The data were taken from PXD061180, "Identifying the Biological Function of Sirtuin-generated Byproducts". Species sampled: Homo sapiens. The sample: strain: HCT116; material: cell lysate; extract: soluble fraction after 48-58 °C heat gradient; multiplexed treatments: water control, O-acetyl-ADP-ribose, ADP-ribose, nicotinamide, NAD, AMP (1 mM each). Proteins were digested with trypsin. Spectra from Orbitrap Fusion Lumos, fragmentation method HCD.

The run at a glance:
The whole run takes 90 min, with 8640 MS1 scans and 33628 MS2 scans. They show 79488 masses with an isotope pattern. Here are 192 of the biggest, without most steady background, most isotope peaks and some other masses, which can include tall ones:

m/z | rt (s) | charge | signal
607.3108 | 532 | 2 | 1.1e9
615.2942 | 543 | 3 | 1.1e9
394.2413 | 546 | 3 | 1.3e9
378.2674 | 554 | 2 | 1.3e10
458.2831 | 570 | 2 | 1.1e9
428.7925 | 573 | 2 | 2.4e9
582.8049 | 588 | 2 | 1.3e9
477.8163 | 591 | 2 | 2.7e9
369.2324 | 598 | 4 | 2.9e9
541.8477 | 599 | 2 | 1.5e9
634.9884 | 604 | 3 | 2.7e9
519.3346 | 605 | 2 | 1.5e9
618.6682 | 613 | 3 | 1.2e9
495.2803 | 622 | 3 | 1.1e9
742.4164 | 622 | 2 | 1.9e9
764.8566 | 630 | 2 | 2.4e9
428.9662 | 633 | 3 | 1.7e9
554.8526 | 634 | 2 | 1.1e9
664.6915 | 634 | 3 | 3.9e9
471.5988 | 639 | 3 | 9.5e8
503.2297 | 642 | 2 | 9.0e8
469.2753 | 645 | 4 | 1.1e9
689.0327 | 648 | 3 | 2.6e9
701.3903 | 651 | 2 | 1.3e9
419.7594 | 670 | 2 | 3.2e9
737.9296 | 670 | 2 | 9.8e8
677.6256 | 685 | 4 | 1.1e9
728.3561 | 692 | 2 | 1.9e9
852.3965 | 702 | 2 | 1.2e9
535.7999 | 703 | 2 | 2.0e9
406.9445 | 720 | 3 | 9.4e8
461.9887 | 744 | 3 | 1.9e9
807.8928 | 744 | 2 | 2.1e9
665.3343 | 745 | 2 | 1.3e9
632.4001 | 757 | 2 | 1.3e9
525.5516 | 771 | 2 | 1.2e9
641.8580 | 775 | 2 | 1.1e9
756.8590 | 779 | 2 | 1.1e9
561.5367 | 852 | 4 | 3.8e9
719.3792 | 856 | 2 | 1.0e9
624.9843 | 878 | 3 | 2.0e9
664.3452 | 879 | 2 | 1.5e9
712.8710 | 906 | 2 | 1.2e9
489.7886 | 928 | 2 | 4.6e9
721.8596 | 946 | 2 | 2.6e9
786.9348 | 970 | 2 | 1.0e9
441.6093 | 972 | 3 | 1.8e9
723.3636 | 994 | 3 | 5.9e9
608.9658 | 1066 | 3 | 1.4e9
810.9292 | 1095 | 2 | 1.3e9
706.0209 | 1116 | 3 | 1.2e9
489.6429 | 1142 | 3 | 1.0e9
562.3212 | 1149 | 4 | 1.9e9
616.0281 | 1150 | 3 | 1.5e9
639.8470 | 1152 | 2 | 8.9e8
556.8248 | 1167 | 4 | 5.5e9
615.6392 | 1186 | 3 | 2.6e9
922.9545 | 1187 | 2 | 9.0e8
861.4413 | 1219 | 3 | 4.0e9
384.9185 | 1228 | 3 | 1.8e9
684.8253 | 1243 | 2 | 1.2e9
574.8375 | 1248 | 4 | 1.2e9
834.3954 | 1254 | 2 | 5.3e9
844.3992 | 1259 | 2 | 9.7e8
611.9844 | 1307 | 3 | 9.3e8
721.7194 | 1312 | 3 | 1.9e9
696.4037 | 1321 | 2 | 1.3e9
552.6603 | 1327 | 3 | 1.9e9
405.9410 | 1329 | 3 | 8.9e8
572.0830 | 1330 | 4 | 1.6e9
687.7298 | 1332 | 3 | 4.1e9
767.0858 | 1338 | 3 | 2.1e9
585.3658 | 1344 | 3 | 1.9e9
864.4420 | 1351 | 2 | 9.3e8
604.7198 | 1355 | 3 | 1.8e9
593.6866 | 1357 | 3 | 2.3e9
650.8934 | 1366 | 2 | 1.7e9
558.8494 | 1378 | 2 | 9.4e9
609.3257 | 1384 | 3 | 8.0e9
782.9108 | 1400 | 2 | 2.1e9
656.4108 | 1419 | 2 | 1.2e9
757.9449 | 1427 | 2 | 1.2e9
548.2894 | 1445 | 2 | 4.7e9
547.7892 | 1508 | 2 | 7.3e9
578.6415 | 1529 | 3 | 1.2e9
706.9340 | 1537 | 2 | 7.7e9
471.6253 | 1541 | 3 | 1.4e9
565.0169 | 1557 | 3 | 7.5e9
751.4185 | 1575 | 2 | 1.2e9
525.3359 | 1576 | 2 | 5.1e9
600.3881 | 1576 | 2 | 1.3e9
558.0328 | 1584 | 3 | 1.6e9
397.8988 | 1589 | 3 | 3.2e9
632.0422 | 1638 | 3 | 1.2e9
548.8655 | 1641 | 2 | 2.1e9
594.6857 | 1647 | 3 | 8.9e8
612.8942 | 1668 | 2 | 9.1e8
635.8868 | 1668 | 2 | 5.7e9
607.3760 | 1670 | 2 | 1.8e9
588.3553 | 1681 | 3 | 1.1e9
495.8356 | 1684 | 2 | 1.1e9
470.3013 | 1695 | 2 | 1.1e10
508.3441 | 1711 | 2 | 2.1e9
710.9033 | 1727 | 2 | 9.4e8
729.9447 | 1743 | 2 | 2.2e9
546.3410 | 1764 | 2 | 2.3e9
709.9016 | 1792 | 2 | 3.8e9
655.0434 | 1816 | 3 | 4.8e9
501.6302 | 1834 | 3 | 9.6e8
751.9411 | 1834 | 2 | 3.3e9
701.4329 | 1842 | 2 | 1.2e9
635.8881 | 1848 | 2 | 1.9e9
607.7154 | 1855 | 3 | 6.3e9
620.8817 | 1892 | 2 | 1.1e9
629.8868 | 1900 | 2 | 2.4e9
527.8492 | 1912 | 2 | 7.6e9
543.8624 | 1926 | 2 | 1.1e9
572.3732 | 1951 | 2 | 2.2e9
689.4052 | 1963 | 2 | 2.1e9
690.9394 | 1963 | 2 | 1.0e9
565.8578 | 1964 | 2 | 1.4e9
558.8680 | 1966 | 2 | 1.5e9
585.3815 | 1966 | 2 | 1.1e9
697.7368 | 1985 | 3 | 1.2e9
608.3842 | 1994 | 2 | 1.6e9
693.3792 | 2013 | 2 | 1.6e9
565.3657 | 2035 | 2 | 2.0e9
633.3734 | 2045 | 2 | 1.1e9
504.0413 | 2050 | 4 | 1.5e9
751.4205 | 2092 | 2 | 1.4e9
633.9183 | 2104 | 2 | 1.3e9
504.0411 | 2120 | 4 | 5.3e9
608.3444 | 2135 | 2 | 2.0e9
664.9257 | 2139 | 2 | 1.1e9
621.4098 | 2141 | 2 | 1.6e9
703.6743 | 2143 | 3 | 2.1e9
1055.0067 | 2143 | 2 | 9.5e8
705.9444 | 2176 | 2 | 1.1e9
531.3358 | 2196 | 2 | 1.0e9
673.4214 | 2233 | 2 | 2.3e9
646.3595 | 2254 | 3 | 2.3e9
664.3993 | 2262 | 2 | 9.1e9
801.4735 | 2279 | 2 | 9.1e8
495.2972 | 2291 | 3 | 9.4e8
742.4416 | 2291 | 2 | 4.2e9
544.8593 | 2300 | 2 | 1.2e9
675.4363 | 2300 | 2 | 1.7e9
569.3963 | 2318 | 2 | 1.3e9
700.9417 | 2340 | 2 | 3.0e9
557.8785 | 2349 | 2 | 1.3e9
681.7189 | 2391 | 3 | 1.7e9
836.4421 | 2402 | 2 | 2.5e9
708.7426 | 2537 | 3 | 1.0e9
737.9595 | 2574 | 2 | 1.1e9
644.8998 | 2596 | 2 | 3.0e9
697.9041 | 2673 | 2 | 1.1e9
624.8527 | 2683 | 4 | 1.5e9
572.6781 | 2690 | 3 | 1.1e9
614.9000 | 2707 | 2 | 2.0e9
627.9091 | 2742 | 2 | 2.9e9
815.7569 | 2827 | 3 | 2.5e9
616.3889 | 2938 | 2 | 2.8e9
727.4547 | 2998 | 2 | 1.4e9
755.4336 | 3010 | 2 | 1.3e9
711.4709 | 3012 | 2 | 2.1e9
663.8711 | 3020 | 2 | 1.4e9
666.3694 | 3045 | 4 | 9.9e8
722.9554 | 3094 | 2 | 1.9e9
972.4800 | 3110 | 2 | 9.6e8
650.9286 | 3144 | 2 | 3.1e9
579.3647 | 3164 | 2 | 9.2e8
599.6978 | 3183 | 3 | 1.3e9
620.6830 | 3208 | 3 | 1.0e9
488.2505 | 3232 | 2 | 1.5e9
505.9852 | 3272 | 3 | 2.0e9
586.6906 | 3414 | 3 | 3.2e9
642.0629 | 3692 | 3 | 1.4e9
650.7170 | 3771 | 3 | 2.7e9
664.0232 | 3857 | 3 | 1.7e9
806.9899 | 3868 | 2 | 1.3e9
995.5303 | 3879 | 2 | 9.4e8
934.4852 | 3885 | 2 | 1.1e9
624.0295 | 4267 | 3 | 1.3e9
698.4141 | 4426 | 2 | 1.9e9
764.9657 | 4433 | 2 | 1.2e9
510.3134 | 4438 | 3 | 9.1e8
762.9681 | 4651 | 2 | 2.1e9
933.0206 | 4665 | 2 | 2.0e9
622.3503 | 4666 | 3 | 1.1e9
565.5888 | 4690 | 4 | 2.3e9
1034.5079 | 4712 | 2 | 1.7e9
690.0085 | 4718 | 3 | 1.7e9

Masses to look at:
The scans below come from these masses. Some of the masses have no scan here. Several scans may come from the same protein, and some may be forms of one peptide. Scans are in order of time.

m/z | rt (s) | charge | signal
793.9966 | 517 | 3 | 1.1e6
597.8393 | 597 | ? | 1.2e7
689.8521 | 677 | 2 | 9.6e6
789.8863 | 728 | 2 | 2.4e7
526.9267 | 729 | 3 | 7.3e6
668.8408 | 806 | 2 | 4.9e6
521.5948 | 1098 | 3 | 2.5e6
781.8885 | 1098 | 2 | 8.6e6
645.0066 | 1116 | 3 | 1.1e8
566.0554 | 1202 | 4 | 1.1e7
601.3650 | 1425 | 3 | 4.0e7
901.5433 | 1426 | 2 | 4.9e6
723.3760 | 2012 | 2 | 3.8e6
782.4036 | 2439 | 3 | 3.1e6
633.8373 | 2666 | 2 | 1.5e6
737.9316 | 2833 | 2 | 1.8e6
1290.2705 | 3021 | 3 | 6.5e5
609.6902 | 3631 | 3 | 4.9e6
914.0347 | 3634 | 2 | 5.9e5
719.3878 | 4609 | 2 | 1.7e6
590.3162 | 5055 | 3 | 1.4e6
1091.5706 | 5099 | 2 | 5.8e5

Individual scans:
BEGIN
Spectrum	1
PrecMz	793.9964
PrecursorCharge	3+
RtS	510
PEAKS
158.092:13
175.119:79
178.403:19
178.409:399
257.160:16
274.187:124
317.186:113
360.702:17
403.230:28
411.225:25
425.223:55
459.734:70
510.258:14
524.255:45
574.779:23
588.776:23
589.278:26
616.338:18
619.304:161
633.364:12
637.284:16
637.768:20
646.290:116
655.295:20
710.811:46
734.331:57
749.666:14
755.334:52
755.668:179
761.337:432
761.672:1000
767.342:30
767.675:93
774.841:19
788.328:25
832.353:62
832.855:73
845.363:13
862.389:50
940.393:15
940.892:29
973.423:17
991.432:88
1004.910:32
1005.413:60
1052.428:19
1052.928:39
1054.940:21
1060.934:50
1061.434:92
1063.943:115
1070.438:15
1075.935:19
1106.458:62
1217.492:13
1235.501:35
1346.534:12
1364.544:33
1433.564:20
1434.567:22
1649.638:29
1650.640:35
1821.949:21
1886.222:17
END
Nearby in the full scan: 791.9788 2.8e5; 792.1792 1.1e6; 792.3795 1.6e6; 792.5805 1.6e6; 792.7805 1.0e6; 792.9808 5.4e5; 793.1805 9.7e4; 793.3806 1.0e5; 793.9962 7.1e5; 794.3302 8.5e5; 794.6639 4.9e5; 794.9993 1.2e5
Plausible peptides: {"(tmtpro)-RGDSES(ph)EEDEQDSEEVR": "99%"}
Protein: Splicing factor C9orf78 (C9orf78, Q9NZ63)
Matched peaks:
158.092 → y1-NH3
175.119 → y1
257.160 → y2-NH3
274.187 → y2
317.186 → b3^2+
360.702 → b4^2+
403.230 → y3
425.223 → b5^2+
459.734 → b6-H3PO4^2+
524.255 → b7-H3PO4^2+
588.776 → b8-H3PO4^2+
589.278 → b8-H3PO4^2+ iso1
616.338 → b3-NH3
619.304 → y5
633.364 → b3
637.768 → b8^2+
646.290 → b9-H3PO4^2+
710.811 → b10-H3PO4^2+
734.331 → y6
761.337 → precursor-H3PO4^3+
761.672 → precursor-H3PO4^3+ iso1
774.841 → b11-H3PO4^2+
788.328 → precursor-NH3^3+
832.353 → b12-H3PO4^2+
832.855 → b12-H3PO4^2+ iso1
845.363 → y7-NH3
862.389 → y7
940.393 → b14-H3PO4^2+
940.892 → b14-H3PO4^2+ iso1
973.423 → y8-H2O
991.432 → y8
1004.910 → b15-H3PO4^2+
1005.413 → b15-H3PO4^2+ iso1
1106.458 → y9
1217.492 → y10-H2O
1235.501 → y10
1346.534 → y11-H2O
1364.544 → y11
1433.564 → y12-H3PO4
1434.567 → y12-H3PO4 iso1
1649.638 → y14-H3PO4
1650.640 → y14-H3PO4 iso1

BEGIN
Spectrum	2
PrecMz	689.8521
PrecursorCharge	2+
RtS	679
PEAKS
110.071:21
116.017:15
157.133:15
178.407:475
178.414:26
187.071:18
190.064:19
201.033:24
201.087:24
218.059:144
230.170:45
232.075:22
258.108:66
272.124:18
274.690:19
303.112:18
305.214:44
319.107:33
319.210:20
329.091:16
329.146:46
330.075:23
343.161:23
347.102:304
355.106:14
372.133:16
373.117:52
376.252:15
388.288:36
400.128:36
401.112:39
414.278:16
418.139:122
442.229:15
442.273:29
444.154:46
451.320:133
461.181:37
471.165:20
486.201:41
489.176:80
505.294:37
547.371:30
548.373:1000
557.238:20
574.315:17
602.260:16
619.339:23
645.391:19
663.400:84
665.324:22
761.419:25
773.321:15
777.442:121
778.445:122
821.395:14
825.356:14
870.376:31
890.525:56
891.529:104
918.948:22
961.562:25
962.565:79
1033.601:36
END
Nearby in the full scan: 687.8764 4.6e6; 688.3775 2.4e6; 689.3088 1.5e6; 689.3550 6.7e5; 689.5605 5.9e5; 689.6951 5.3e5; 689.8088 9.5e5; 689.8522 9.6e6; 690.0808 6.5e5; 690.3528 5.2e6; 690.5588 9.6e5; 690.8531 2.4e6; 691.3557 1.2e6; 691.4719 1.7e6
Plausible peptides: {"C(cam)GEAALNDPK(tmtpro)": "99%"}
Protein: Cullin-1 (CUL1, Q13616)
Matched peaks:
187.071 → internal GE
190.064 → a2
201.087 → internal EA
218.059 → b2
258.108 → internal GEA
272.124 → internal EAA
305.214 → cleaved tag
319.107 → a3
329.091 → b3-H2O
329.146 → internal GEAA
343.161 → internal LND
347.102 → b3
400.128 → b4-H2O
418.139 → b4
451.320 → y1
461.181 → a5
471.165 → b5-H2O
489.176 → b5
548.373 → y2
602.260 → b6
645.391 → y3-H2O
663.400 → y3
777.442 → y4
778.445 → y4 iso1
890.525 → y5
961.562 → y6

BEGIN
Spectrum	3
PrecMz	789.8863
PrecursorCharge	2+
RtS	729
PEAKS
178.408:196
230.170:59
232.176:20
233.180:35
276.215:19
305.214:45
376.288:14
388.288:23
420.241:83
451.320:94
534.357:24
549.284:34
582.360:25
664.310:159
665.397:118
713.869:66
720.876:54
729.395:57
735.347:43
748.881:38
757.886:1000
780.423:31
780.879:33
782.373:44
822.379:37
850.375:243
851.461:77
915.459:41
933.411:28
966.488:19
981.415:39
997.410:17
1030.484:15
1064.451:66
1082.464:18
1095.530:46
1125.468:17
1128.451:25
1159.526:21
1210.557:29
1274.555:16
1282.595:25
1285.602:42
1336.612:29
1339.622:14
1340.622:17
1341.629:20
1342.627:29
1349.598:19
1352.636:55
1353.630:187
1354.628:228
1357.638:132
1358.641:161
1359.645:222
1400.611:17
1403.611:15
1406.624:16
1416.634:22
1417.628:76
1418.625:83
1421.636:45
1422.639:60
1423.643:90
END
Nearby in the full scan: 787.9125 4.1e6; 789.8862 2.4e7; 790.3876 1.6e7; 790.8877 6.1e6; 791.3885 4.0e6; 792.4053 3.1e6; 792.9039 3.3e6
Plausible peptides: {"(tmtpro)-DEDADM(ox)MK(tmtpro)": "95%"}
Protein: Splicing factor C9orf78 (C9orf78, Q9NZ63)
Matched peaks:
305.214 → cleaved tag
420.241 → b1
451.320 → y1
549.284 → b2
582.360 → y2
664.310 → b3
665.397 → y3-CH4SO
729.395 → y3
735.347 → b4
757.886 → precursor-CH4SO^2+
780.423 → y4-CH4SO
780.879 → precursor-H2O^2+
822.379 → a5
850.375 → b5
851.461 → y5-CH4SO
915.459 → y5
933.411 → b6-CH4SO
966.488 → y6-CH4SO
997.410 → b6
1030.484 → y6
1064.451 → b7-CH4SO
1095.530 → y7-CH4SO
1128.451 → b7
1159.526 → y7

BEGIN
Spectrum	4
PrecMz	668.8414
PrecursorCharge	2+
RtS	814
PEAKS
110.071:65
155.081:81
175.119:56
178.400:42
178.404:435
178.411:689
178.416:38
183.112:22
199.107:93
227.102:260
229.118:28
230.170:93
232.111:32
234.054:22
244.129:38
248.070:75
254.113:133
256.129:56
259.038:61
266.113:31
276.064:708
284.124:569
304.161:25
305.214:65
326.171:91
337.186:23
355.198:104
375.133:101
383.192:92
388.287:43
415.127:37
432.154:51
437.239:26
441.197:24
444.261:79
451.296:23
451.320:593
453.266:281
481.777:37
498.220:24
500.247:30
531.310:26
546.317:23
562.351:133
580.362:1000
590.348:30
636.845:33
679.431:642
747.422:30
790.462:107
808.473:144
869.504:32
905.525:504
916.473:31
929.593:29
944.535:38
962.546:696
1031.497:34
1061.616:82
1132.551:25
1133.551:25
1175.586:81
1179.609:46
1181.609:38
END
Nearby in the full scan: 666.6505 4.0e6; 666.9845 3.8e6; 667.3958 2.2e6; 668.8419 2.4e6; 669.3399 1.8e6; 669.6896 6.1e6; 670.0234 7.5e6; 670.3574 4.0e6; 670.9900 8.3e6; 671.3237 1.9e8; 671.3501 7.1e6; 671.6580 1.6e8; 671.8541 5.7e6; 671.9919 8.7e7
Plausible peptides: {"DC(cam)VGPEVEK(tmtpro)": "99%"}
Protein: Phosphoglycerate kinase 1 (PGK1, P00558)
Matched peaks:
155.081 → internal GP
199.107 → internal PE-CO
227.102 → internal PE
229.118 → internal EV
248.070 → a2
266.113 → internal GPE-H2O
276.064 → b2
284.124 → internal GPE
305.214 → cleaved tag
326.171 → internal PEV
375.133 → b3
383.192 → internal VGPE
432.154 → b4
444.261 → y5-H2O^2+
451.320 → y1
453.266 → y5^2+
481.777 → y6^2+
531.310 → y7^2+
562.351 → y2-H2O
580.362 → y2
679.431 → y3
790.462 → y4-H2O
808.473 → y4
905.525 → y5
944.535 → y6-H2O
962.546 → y6
1061.616 → y7

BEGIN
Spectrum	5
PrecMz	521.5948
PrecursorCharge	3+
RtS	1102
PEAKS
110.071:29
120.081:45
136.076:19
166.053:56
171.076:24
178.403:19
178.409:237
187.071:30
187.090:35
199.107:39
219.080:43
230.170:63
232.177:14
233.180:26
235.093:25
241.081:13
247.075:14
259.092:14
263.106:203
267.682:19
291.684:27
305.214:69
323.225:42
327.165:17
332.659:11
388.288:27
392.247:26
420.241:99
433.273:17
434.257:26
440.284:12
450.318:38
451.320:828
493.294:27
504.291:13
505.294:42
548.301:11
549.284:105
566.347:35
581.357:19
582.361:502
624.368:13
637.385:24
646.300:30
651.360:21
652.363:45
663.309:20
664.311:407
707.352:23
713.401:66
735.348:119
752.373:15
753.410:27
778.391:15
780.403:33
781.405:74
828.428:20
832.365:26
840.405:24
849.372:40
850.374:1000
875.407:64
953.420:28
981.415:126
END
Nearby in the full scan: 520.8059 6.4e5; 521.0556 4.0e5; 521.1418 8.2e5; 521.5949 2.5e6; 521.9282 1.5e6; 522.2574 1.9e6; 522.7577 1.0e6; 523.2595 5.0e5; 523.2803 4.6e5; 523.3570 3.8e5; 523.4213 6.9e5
Against scan 3, the neutral mass is about 16.00 Da lighter. Shared peaks include that scan's b1, b2, b3, b4, b5, y1 and y2. Moved by the same mass: scan 3's b6 to 981.415, y3 to 713.401.
Plausible peptides: {"(tmtpro)-DEDADMMK(tmtpro)": "99%"}
Protein: Splicing factor C9orf78 (C9orf78, Q9NZ63)
Matched peaks:
187.071 → internal DA
219.080 → internal DM-CO
247.075 → internal DM
291.684 → y2^2+
305.214 → cleaved tag
392.247 → a1
420.241 → b1
451.320 → y1
549.284 → b2
582.361 → y2
646.300 → b3-H2O
664.311 → b3
707.352 → a4
713.401 → y3
735.348 → b4
828.428 → y4
832.365 → b5-H2O
850.374 → b5
953.420 → a6
981.415 → b6

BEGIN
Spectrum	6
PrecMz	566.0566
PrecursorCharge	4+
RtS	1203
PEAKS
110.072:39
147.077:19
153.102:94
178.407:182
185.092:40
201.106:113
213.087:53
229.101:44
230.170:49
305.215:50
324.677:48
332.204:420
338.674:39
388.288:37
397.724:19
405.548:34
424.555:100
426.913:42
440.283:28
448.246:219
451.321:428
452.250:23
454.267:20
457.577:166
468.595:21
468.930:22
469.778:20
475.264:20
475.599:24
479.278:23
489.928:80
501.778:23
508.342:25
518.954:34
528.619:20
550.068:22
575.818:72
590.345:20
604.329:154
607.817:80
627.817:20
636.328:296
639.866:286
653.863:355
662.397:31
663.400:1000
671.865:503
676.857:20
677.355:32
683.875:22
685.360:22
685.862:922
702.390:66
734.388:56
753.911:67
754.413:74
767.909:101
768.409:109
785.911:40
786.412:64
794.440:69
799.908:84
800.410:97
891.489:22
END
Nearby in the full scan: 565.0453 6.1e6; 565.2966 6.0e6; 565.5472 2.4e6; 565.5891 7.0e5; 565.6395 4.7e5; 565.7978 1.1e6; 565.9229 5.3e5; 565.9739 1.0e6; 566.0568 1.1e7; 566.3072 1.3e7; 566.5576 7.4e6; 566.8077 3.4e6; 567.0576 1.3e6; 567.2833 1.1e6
Plausible peptides: {"(tmtpro)-M(ox)SHLGRPDGVPMPDK(tmtpro)": "99%"}
Protein: Phosphoglycerate kinase 1 (PGK1, P00558) (or a close relative)
Matched peaks:
110.072 → Imm-H
185.092 → internal PD-CO
201.106 → internal PM-CO
213.087 → internal PD
229.101 → internal PM
305.215 → cleaved tag
332.204 → y3^2+
338.674 → b3^2+
397.724 → y4^2+
405.548 → b8^3+
424.555 → b9^3+
451.321 → y1
452.250 → b1
457.577 → b10^3+
489.928 → b11^3+
501.778 → b6^2+
607.817 → b8^2+
627.817 → b9-NH3^2+
636.328 → b9^2+
663.400 → y3
676.857 → b10-H2O^2+
677.355 → b10-NH3^2+
685.862 → b10^2+
734.388 → b11^2+
794.440 → y4
799.908 → b12^2+
800.410 → b12^2+ iso1
891.489 → y5

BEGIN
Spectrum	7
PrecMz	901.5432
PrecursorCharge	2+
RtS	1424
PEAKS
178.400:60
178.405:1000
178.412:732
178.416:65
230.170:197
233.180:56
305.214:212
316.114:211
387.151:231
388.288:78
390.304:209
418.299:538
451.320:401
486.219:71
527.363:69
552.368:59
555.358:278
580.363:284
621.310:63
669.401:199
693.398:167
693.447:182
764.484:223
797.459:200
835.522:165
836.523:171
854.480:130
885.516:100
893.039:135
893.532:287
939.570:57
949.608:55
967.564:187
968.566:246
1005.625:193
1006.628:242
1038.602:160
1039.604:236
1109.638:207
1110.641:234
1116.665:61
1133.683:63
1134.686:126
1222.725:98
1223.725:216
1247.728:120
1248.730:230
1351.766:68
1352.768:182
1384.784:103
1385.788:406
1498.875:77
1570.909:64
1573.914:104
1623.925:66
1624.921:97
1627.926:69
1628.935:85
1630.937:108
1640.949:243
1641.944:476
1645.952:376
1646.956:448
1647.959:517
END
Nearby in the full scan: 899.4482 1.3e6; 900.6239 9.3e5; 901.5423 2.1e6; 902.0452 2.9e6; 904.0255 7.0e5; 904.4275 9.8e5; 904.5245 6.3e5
Plausible peptides: {"(tmtpro)-IHNQGLAAIEK(tmtpro)": "99%"}
Protein: Cullin-1 (CUL1, Q13616)
Matched peaks:
305.214 → cleaved tag
390.304 → a1
418.299 → b1
451.320 → y1
527.363 → a2
555.358 → b2
580.363 → y2
669.401 → b3
693.447 → y3
764.484 → y4
797.459 → b4
835.522 → y5
836.523 → y5 iso1
854.480 → b5
939.570 → a6
967.564 → b6
1005.625 → y7
1006.628 → y7 iso1
1038.602 → b7
1109.638 → b8
1110.641 → b8 iso1
1116.665 → y8-NH3
1133.683 → y8
1222.725 → b9
1247.728 → y9
1351.766 → b10
1384.784 → y10

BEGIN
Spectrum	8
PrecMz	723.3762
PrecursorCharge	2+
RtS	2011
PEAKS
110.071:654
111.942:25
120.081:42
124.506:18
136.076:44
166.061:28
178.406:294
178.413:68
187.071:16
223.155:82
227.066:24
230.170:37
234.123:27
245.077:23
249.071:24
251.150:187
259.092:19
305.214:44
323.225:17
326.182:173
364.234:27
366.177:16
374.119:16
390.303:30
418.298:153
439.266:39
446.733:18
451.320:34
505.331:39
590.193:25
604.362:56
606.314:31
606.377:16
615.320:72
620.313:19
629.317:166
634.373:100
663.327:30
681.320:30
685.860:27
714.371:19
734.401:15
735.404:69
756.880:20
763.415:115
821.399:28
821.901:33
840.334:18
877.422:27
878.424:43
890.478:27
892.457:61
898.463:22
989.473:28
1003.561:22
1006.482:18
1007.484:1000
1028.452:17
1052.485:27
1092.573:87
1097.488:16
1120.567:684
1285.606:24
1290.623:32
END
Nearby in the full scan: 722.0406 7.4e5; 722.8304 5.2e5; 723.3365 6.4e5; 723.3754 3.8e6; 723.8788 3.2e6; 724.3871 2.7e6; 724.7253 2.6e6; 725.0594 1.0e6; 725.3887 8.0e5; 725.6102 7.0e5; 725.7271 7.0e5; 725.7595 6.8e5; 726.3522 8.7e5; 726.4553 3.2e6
Plausible peptides: {"(tmtpro)-ISEEEDLHLG": "99%"}
Protein: Splicing factor C9orf78 (C9orf78, Q9NZ63)
Matched peaks:
110.071 → Imm-H
223.155 → internal LH-CO
227.066 → internal ED-H2O
245.077 → internal ED
251.150 → internal LH
259.092 → internal EE
305.214 → cleaved tag
326.182 → y3
364.234 → internal LHL
366.177 → internal DLH
374.119 → internal EED
390.303 → a1
418.298 → b1
439.266 → y4
505.331 → b2
606.377 → a3
620.313 → b8-H2O^2+
629.317 → b8^2+
634.373 → b3
685.860 → b9^2+
714.371 → precursor-H2O^2+
763.415 → b4
892.457 → b5
989.473 → b6-H2O
1007.484 → b6
1028.452 → y9
1092.573 → a7
1120.567 → b7

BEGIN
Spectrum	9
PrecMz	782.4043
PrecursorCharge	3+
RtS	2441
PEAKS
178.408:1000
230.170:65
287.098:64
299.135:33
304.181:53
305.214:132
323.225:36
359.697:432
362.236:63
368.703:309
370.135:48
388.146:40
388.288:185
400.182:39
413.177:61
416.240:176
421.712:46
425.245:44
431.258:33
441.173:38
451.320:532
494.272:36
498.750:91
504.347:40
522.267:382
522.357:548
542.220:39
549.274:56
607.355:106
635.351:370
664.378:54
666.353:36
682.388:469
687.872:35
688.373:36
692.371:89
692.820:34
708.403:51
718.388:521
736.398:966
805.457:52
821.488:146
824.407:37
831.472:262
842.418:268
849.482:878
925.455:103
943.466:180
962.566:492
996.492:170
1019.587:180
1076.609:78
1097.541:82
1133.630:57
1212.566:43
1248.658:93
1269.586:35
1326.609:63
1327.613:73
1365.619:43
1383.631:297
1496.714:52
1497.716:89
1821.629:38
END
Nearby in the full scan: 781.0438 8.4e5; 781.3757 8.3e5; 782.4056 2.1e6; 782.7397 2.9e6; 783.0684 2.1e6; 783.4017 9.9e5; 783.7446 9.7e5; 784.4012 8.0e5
Plausible peptides: {"(tmtpro)-GC(cam)ITIIGGGDT(-h2o)ATC(cam)C(cam)AK(tmtpro)": "70%", "(tmtpro)-GC(cam)ITIIGGGDTAT(-h2o)C(cam)C(cam)AK(tmtpro)": "10%", "something unlisted": "20%"}
These differ only in where the modification sits.
Protein: Phosphoglycerate kinase 1 (PGK1, P00558)
Matched peaks (best match):
287.098 → internal GGGD
305.214 → cleaved tag
362.236 → b1
421.712 → y4^2+
451.320 → y1
494.272 → a2
498.750 → y6-H2O^2+
504.347 → y2-H2O
522.267 → b2
522.357 → y2
549.274 → y7^2+
607.355 → a3
635.351 → b3
664.378 → y3-H2O
682.388 → y3
708.403 → a4
718.388 → b4-H2O
736.398 → b4
821.488 → a5
824.407 → y4-H2O
831.472 → b5-H2O
842.418 → y4
849.482 → b5
925.455 → y5-H2O
943.466 → y5
962.566 → b6
996.492 → y6-H2O
1019.587 → b7
1076.609 → b8
1097.541 → y7
1133.630 → b9
1212.566 → y8
1248.658 → b10
1269.586 → y9
1326.609 → y10
1327.613 → y10 iso1
1365.619 → y11-H2O
1383.631 → y11
1496.714 → y12
1497.716 → y12 iso1

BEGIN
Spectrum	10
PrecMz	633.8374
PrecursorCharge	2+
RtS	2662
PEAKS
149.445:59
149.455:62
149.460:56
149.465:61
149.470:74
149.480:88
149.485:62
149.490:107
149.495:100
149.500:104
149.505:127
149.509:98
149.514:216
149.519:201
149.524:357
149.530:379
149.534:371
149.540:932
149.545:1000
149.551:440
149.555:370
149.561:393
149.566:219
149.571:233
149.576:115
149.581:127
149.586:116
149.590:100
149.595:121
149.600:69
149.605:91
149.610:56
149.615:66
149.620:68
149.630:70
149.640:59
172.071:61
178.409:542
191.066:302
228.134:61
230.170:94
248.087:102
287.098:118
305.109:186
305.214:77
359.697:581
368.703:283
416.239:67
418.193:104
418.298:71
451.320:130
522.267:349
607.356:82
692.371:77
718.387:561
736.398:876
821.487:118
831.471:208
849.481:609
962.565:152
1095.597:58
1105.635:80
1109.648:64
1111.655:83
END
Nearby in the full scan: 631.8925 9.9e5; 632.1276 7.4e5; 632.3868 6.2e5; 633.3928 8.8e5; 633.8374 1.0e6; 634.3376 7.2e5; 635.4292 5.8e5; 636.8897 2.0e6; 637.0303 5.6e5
Plausible peptides: {"(tmtpro)-GC(cam)ITIIGGGD": "99%"}
Protein: Phosphoglycerate kinase 1 (PGK1, P00558)
Matched peaks:
172.071 → internal GGG
191.066 → y2
228.134 → internal IGG
248.087 → y3
287.098 → y4-H2O
305.109 → y4
305.214 → cleaved tag
418.193 → y5
522.267 → b2
607.356 → a3
718.387 → b4-H2O
736.398 → b4
821.487 → a5
831.471 → b5-H2O
849.481 → b5
962.565 → b6

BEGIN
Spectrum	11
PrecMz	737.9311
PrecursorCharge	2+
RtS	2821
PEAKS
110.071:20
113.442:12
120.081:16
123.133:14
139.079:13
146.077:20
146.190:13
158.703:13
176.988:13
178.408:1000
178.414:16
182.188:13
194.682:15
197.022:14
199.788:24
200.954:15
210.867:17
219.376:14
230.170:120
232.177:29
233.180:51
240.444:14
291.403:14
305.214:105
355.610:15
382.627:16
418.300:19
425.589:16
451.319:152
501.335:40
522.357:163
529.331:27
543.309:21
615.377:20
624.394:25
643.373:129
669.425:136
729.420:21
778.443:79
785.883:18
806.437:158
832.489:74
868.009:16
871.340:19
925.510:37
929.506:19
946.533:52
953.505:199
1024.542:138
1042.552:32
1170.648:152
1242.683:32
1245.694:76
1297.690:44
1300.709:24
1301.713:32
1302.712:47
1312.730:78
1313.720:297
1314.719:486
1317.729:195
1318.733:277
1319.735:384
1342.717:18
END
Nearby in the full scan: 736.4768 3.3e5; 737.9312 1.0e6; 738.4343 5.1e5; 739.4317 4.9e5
Plausible peptides: {"(tmtpro)-E(-h2o)LNYFAK(tmtpro)": "85%", "something unlisted": "15%"}
Protein: Phosphoglycerate kinase 1 (PGK1, P00558)
Matched peaks:
120.081 → Imm-F
305.214 → cleaved tag
451.319 → y1
501.335 → a2
522.357 → y2
529.331 → b2
615.377 → a3
643.373 → b3
669.425 → y3
729.420 → precursor-NH3^2+
778.443 → a4
806.437 → b4
832.489 → y4
925.510 → a5
929.506 → y5-NH3
946.533 → y5
953.505 → b5
1024.542 → b6

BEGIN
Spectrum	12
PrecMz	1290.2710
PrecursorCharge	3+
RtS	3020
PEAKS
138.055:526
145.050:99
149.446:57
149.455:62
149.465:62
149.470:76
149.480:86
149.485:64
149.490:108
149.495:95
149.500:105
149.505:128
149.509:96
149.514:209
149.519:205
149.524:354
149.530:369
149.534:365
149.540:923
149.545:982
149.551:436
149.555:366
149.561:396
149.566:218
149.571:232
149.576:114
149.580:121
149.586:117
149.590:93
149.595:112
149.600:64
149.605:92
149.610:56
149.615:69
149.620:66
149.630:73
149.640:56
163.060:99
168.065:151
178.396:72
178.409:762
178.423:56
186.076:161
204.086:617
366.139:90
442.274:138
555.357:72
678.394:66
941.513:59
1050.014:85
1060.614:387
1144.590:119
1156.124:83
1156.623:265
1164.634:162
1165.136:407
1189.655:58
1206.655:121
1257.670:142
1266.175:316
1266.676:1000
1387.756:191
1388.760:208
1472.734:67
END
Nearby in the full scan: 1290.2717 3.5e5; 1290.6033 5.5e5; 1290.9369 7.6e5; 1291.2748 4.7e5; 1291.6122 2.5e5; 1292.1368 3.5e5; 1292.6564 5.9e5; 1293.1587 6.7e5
Plausible peptides: {"(tmtpro)-HLN(HexNAc2Hex7)ASNPTEPATIIFTAAR": "90%"}
Protein: Torsin-1A-interacting protein 2 (TOR1AIP2, Q8NFQ8)
Matched peaks:
138.055 → HexNAc fragment
168.065 → HexNAc-2H2O
186.076 → HexNAc-H2O
204.086 → HexNAc
366.139 → HexHexNAc
442.274 → b1
555.357 → b2
678.394 → y6
941.513 → b6
1060.614 → y10
1164.634 → Y0^2+
1165.136 → Y0^2+ iso1
1189.655 → y11
1266.175 → Y1^2+
1387.756 → y13
1388.760 → y13 iso1

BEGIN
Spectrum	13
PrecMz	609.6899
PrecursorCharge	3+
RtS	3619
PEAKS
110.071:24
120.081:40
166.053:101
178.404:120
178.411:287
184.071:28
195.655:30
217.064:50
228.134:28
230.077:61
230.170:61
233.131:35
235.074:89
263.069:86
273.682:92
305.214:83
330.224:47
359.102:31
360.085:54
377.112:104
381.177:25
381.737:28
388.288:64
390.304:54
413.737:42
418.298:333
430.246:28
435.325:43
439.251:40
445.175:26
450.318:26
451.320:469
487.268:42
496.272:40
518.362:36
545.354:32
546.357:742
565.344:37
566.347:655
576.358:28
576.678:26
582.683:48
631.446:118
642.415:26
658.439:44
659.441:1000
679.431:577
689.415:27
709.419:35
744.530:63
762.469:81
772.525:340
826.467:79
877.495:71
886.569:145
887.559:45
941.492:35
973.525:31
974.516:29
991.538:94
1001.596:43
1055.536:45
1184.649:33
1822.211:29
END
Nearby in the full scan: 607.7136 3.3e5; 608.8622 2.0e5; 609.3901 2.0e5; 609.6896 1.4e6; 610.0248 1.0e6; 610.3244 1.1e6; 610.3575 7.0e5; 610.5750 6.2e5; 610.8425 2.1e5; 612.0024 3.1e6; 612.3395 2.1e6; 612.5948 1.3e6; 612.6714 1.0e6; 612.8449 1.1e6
Plausible peptides: {"(tmtpro)-IQLINN(deam)M(ox)LDK(tmtpro)": "98%"}
Protein: Phosphoglycerate kinase 1 (PGK1, P00558)
Matched peaks:
228.134 → internal IN
230.077 → internal NN(deam)
235.074 → internal N(deam)M(ox)-CO
263.069 → internal N(deam)M(ox)
305.214 → cleaved tag
377.112 → internal NN(deam)M(ox)
381.737 → y4-CH4SO^2+
390.304 → a1
413.737 → y4^2+
418.298 → b1
451.320 → y1
518.362 → a2
546.357 → b2
566.347 → y2
631.446 → a3
642.415 → b3-NH3
659.441 → b3
679.431 → y3
744.530 → a4
762.469 → y4-CH4SO
772.525 → b4
826.467 → y4
877.495 → y5-CH4SO
886.569 → b5
941.492 → y5
991.538 → y6-CH4SO
1001.596 → b6
1055.536 → y6

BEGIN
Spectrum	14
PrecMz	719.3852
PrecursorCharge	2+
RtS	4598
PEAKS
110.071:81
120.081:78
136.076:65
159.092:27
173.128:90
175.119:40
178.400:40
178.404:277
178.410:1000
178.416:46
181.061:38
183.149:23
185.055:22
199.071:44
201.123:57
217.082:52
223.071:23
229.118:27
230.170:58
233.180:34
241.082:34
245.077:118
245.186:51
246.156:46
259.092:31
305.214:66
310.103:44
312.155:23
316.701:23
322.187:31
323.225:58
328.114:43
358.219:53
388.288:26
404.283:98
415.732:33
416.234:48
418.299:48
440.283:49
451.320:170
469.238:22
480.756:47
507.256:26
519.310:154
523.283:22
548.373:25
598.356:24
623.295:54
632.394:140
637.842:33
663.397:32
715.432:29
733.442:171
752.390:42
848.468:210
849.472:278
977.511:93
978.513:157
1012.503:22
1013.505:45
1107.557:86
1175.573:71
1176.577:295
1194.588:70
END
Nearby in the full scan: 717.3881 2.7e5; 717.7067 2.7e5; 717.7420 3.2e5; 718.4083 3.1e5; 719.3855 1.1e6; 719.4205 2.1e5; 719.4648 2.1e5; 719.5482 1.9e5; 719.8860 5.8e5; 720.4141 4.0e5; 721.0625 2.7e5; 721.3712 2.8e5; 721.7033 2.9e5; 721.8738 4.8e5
Plausible peptides: {"(tmtpro)-VDLTDEESLL": "99%"}
Protein: Melanoma-associated antigen B2 (MAGEB2, O15479)
Matched peaks:
245.186 → y2
305.214 → cleaved tag
404.283 → b1
519.310 → b2
632.394 → b3
715.432 → b4-H2O
733.442 → b4
848.468 → b5
977.511 → b6
1175.573 → b8-H2O

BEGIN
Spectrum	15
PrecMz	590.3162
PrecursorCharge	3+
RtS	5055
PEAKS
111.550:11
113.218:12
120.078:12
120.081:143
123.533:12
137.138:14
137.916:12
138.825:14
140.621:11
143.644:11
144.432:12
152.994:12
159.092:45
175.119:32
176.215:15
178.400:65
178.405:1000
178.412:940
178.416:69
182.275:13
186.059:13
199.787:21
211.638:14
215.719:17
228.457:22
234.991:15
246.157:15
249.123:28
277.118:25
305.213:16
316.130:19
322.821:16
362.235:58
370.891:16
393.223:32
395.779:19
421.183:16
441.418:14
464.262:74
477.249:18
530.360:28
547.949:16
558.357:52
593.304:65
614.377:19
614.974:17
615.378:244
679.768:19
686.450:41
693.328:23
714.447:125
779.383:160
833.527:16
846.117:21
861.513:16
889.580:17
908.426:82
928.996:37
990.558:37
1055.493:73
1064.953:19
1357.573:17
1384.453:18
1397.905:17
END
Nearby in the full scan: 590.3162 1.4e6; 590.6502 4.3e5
Plausible peptides: {"(tmtpro)-GPVGVFEWEAFAR": "99%"}
Protein: Phosphoglycerate kinase 1 (PGK1, P00558)
Matched peaks:
120.081 → Imm-F
159.092 → Imm-W
175.119 → y1
246.157 → y2
305.213 → cleaved tag
362.235 → b1
393.223 → y3
464.262 → y4
530.360 → a3
558.357 → b3
593.304 → y5
615.378 → b4
686.450 → a5
714.447 → b5
779.383 → y6
861.513 → b6
908.426 → y7
990.558 → b7
1055.493 → y8

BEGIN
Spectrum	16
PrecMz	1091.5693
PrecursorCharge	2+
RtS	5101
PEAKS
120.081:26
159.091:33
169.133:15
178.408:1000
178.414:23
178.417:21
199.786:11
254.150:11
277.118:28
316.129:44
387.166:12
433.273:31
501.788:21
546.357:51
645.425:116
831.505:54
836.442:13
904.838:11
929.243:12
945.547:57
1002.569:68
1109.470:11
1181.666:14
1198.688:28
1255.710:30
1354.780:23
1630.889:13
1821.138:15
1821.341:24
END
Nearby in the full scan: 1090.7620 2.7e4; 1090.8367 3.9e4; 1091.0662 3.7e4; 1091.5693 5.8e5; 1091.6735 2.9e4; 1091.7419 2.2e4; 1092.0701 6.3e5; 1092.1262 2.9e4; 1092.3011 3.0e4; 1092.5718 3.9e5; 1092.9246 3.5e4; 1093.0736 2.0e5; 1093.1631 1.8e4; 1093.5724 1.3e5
Plausible peptides: {"(tmtpro)-QIVWNGPVGVFEWEAF": "99%"}
Protein: Phosphoglycerate kinase 1 (PGK1, P00558)
Matched peaks:
120.081 → Imm-F
159.091 → Imm-W
254.150 → internal GPV
387.166 → internal WEA
433.273 → b1
546.357 → b2
645.425 → b3
831.505 → b4
945.547 → b5
1002.569 → b6
1181.666 → b8-NH3
1198.688 → b8
1255.710 → b9
1354.780 → b10
1630.889 → b12

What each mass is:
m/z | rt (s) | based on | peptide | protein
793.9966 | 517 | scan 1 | (tmtpro)-RGDSES(ph)EEDEQDSEEVR | C9orf78
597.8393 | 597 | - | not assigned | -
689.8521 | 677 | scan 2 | C(cam)GEAALNDPK(tmtpro) | CUL1
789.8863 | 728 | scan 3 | (tmtpro)-DEDADM(ox)MK(tmtpro) | C9orf78
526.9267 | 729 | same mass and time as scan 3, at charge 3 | (tmtpro)-DEDADM(ox)MK(tmtpro) | C9orf78
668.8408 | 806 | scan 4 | DC(cam)VGPEVEK(tmtpro) | PGK1
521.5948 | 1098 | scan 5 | (tmtpro)-DEDADMMK(tmtpro) | C9orf78
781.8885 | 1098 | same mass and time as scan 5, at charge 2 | (tmtpro)-DEDADMMK(tmtpro) | C9orf78
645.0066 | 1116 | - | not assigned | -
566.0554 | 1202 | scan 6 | (tmtpro)-M(ox)SHLGRPDGVPMPDK(tmtpro) | PGK1 (or a close relative)
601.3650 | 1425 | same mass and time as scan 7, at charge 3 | (tmtpro)-IHNQGLAAIEK(tmtpro) | CUL1
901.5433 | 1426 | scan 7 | (tmtpro)-IHNQGLAAIEK(tmtpro) | CUL1
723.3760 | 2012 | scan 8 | (tmtpro)-ISEEEDLHLG | C9orf78
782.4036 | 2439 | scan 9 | (tmtpro)-GC(cam)ITIIGGGDT(-h2o)ATC(cam)C(cam)AK(tmtpro) (site uncertain) | PGK1
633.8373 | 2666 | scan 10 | (tmtpro)-GC(cam)ITIIGGGD | PGK1
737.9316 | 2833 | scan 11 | (tmtpro)-E(-h2o)LNYFAK(tmtpro) | PGK1
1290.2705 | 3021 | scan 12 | (tmtpro)-HLN(HexNAc2Hex7)ASNPTEPATIIFTAAR | TOR1AIP2
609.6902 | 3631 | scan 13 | (tmtpro)-IQLINN(deam)M(ox)LDK(tmtpro) | PGK1
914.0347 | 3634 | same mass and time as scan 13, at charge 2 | (tmtpro)-IQLINN(deam)M(ox)LDK(tmtpro) | PGK1
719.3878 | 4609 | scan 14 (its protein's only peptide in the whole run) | (tmtpro)-VDLTDEESLL | MAGEB2 (rests on one peptide)
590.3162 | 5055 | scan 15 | (tmtpro)-GPVGVFEWEAFAR | PGK1
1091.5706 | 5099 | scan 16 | (tmtpro)-QIVWNGPVGVFEWEAF | PGK1

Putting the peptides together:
- Scans 1, 3, 5 and 8: 3 peptides of Splicing factor C9orf78 (C9orf78, Q9NZ63). These scans cover residues 12-28, 90-99 and 110-117 of its 289 residues.
- Scans 2 and 7: 2 peptides of Cullin-1 (CUL1, Q13616). These scans cover residues 344-364 of its 776 residues.
- Scans 4, 6, 9, 10, 11, 13, 15 and 16: 8 peptides of Phosphoglycerate kinase 1 (PGK1, P00558). These scans cover residues 61-75, 98-106, 193-199, 221-230, 333-350 and 366-382 of its 417 residues. 1 of the peptides could also come from a close relative.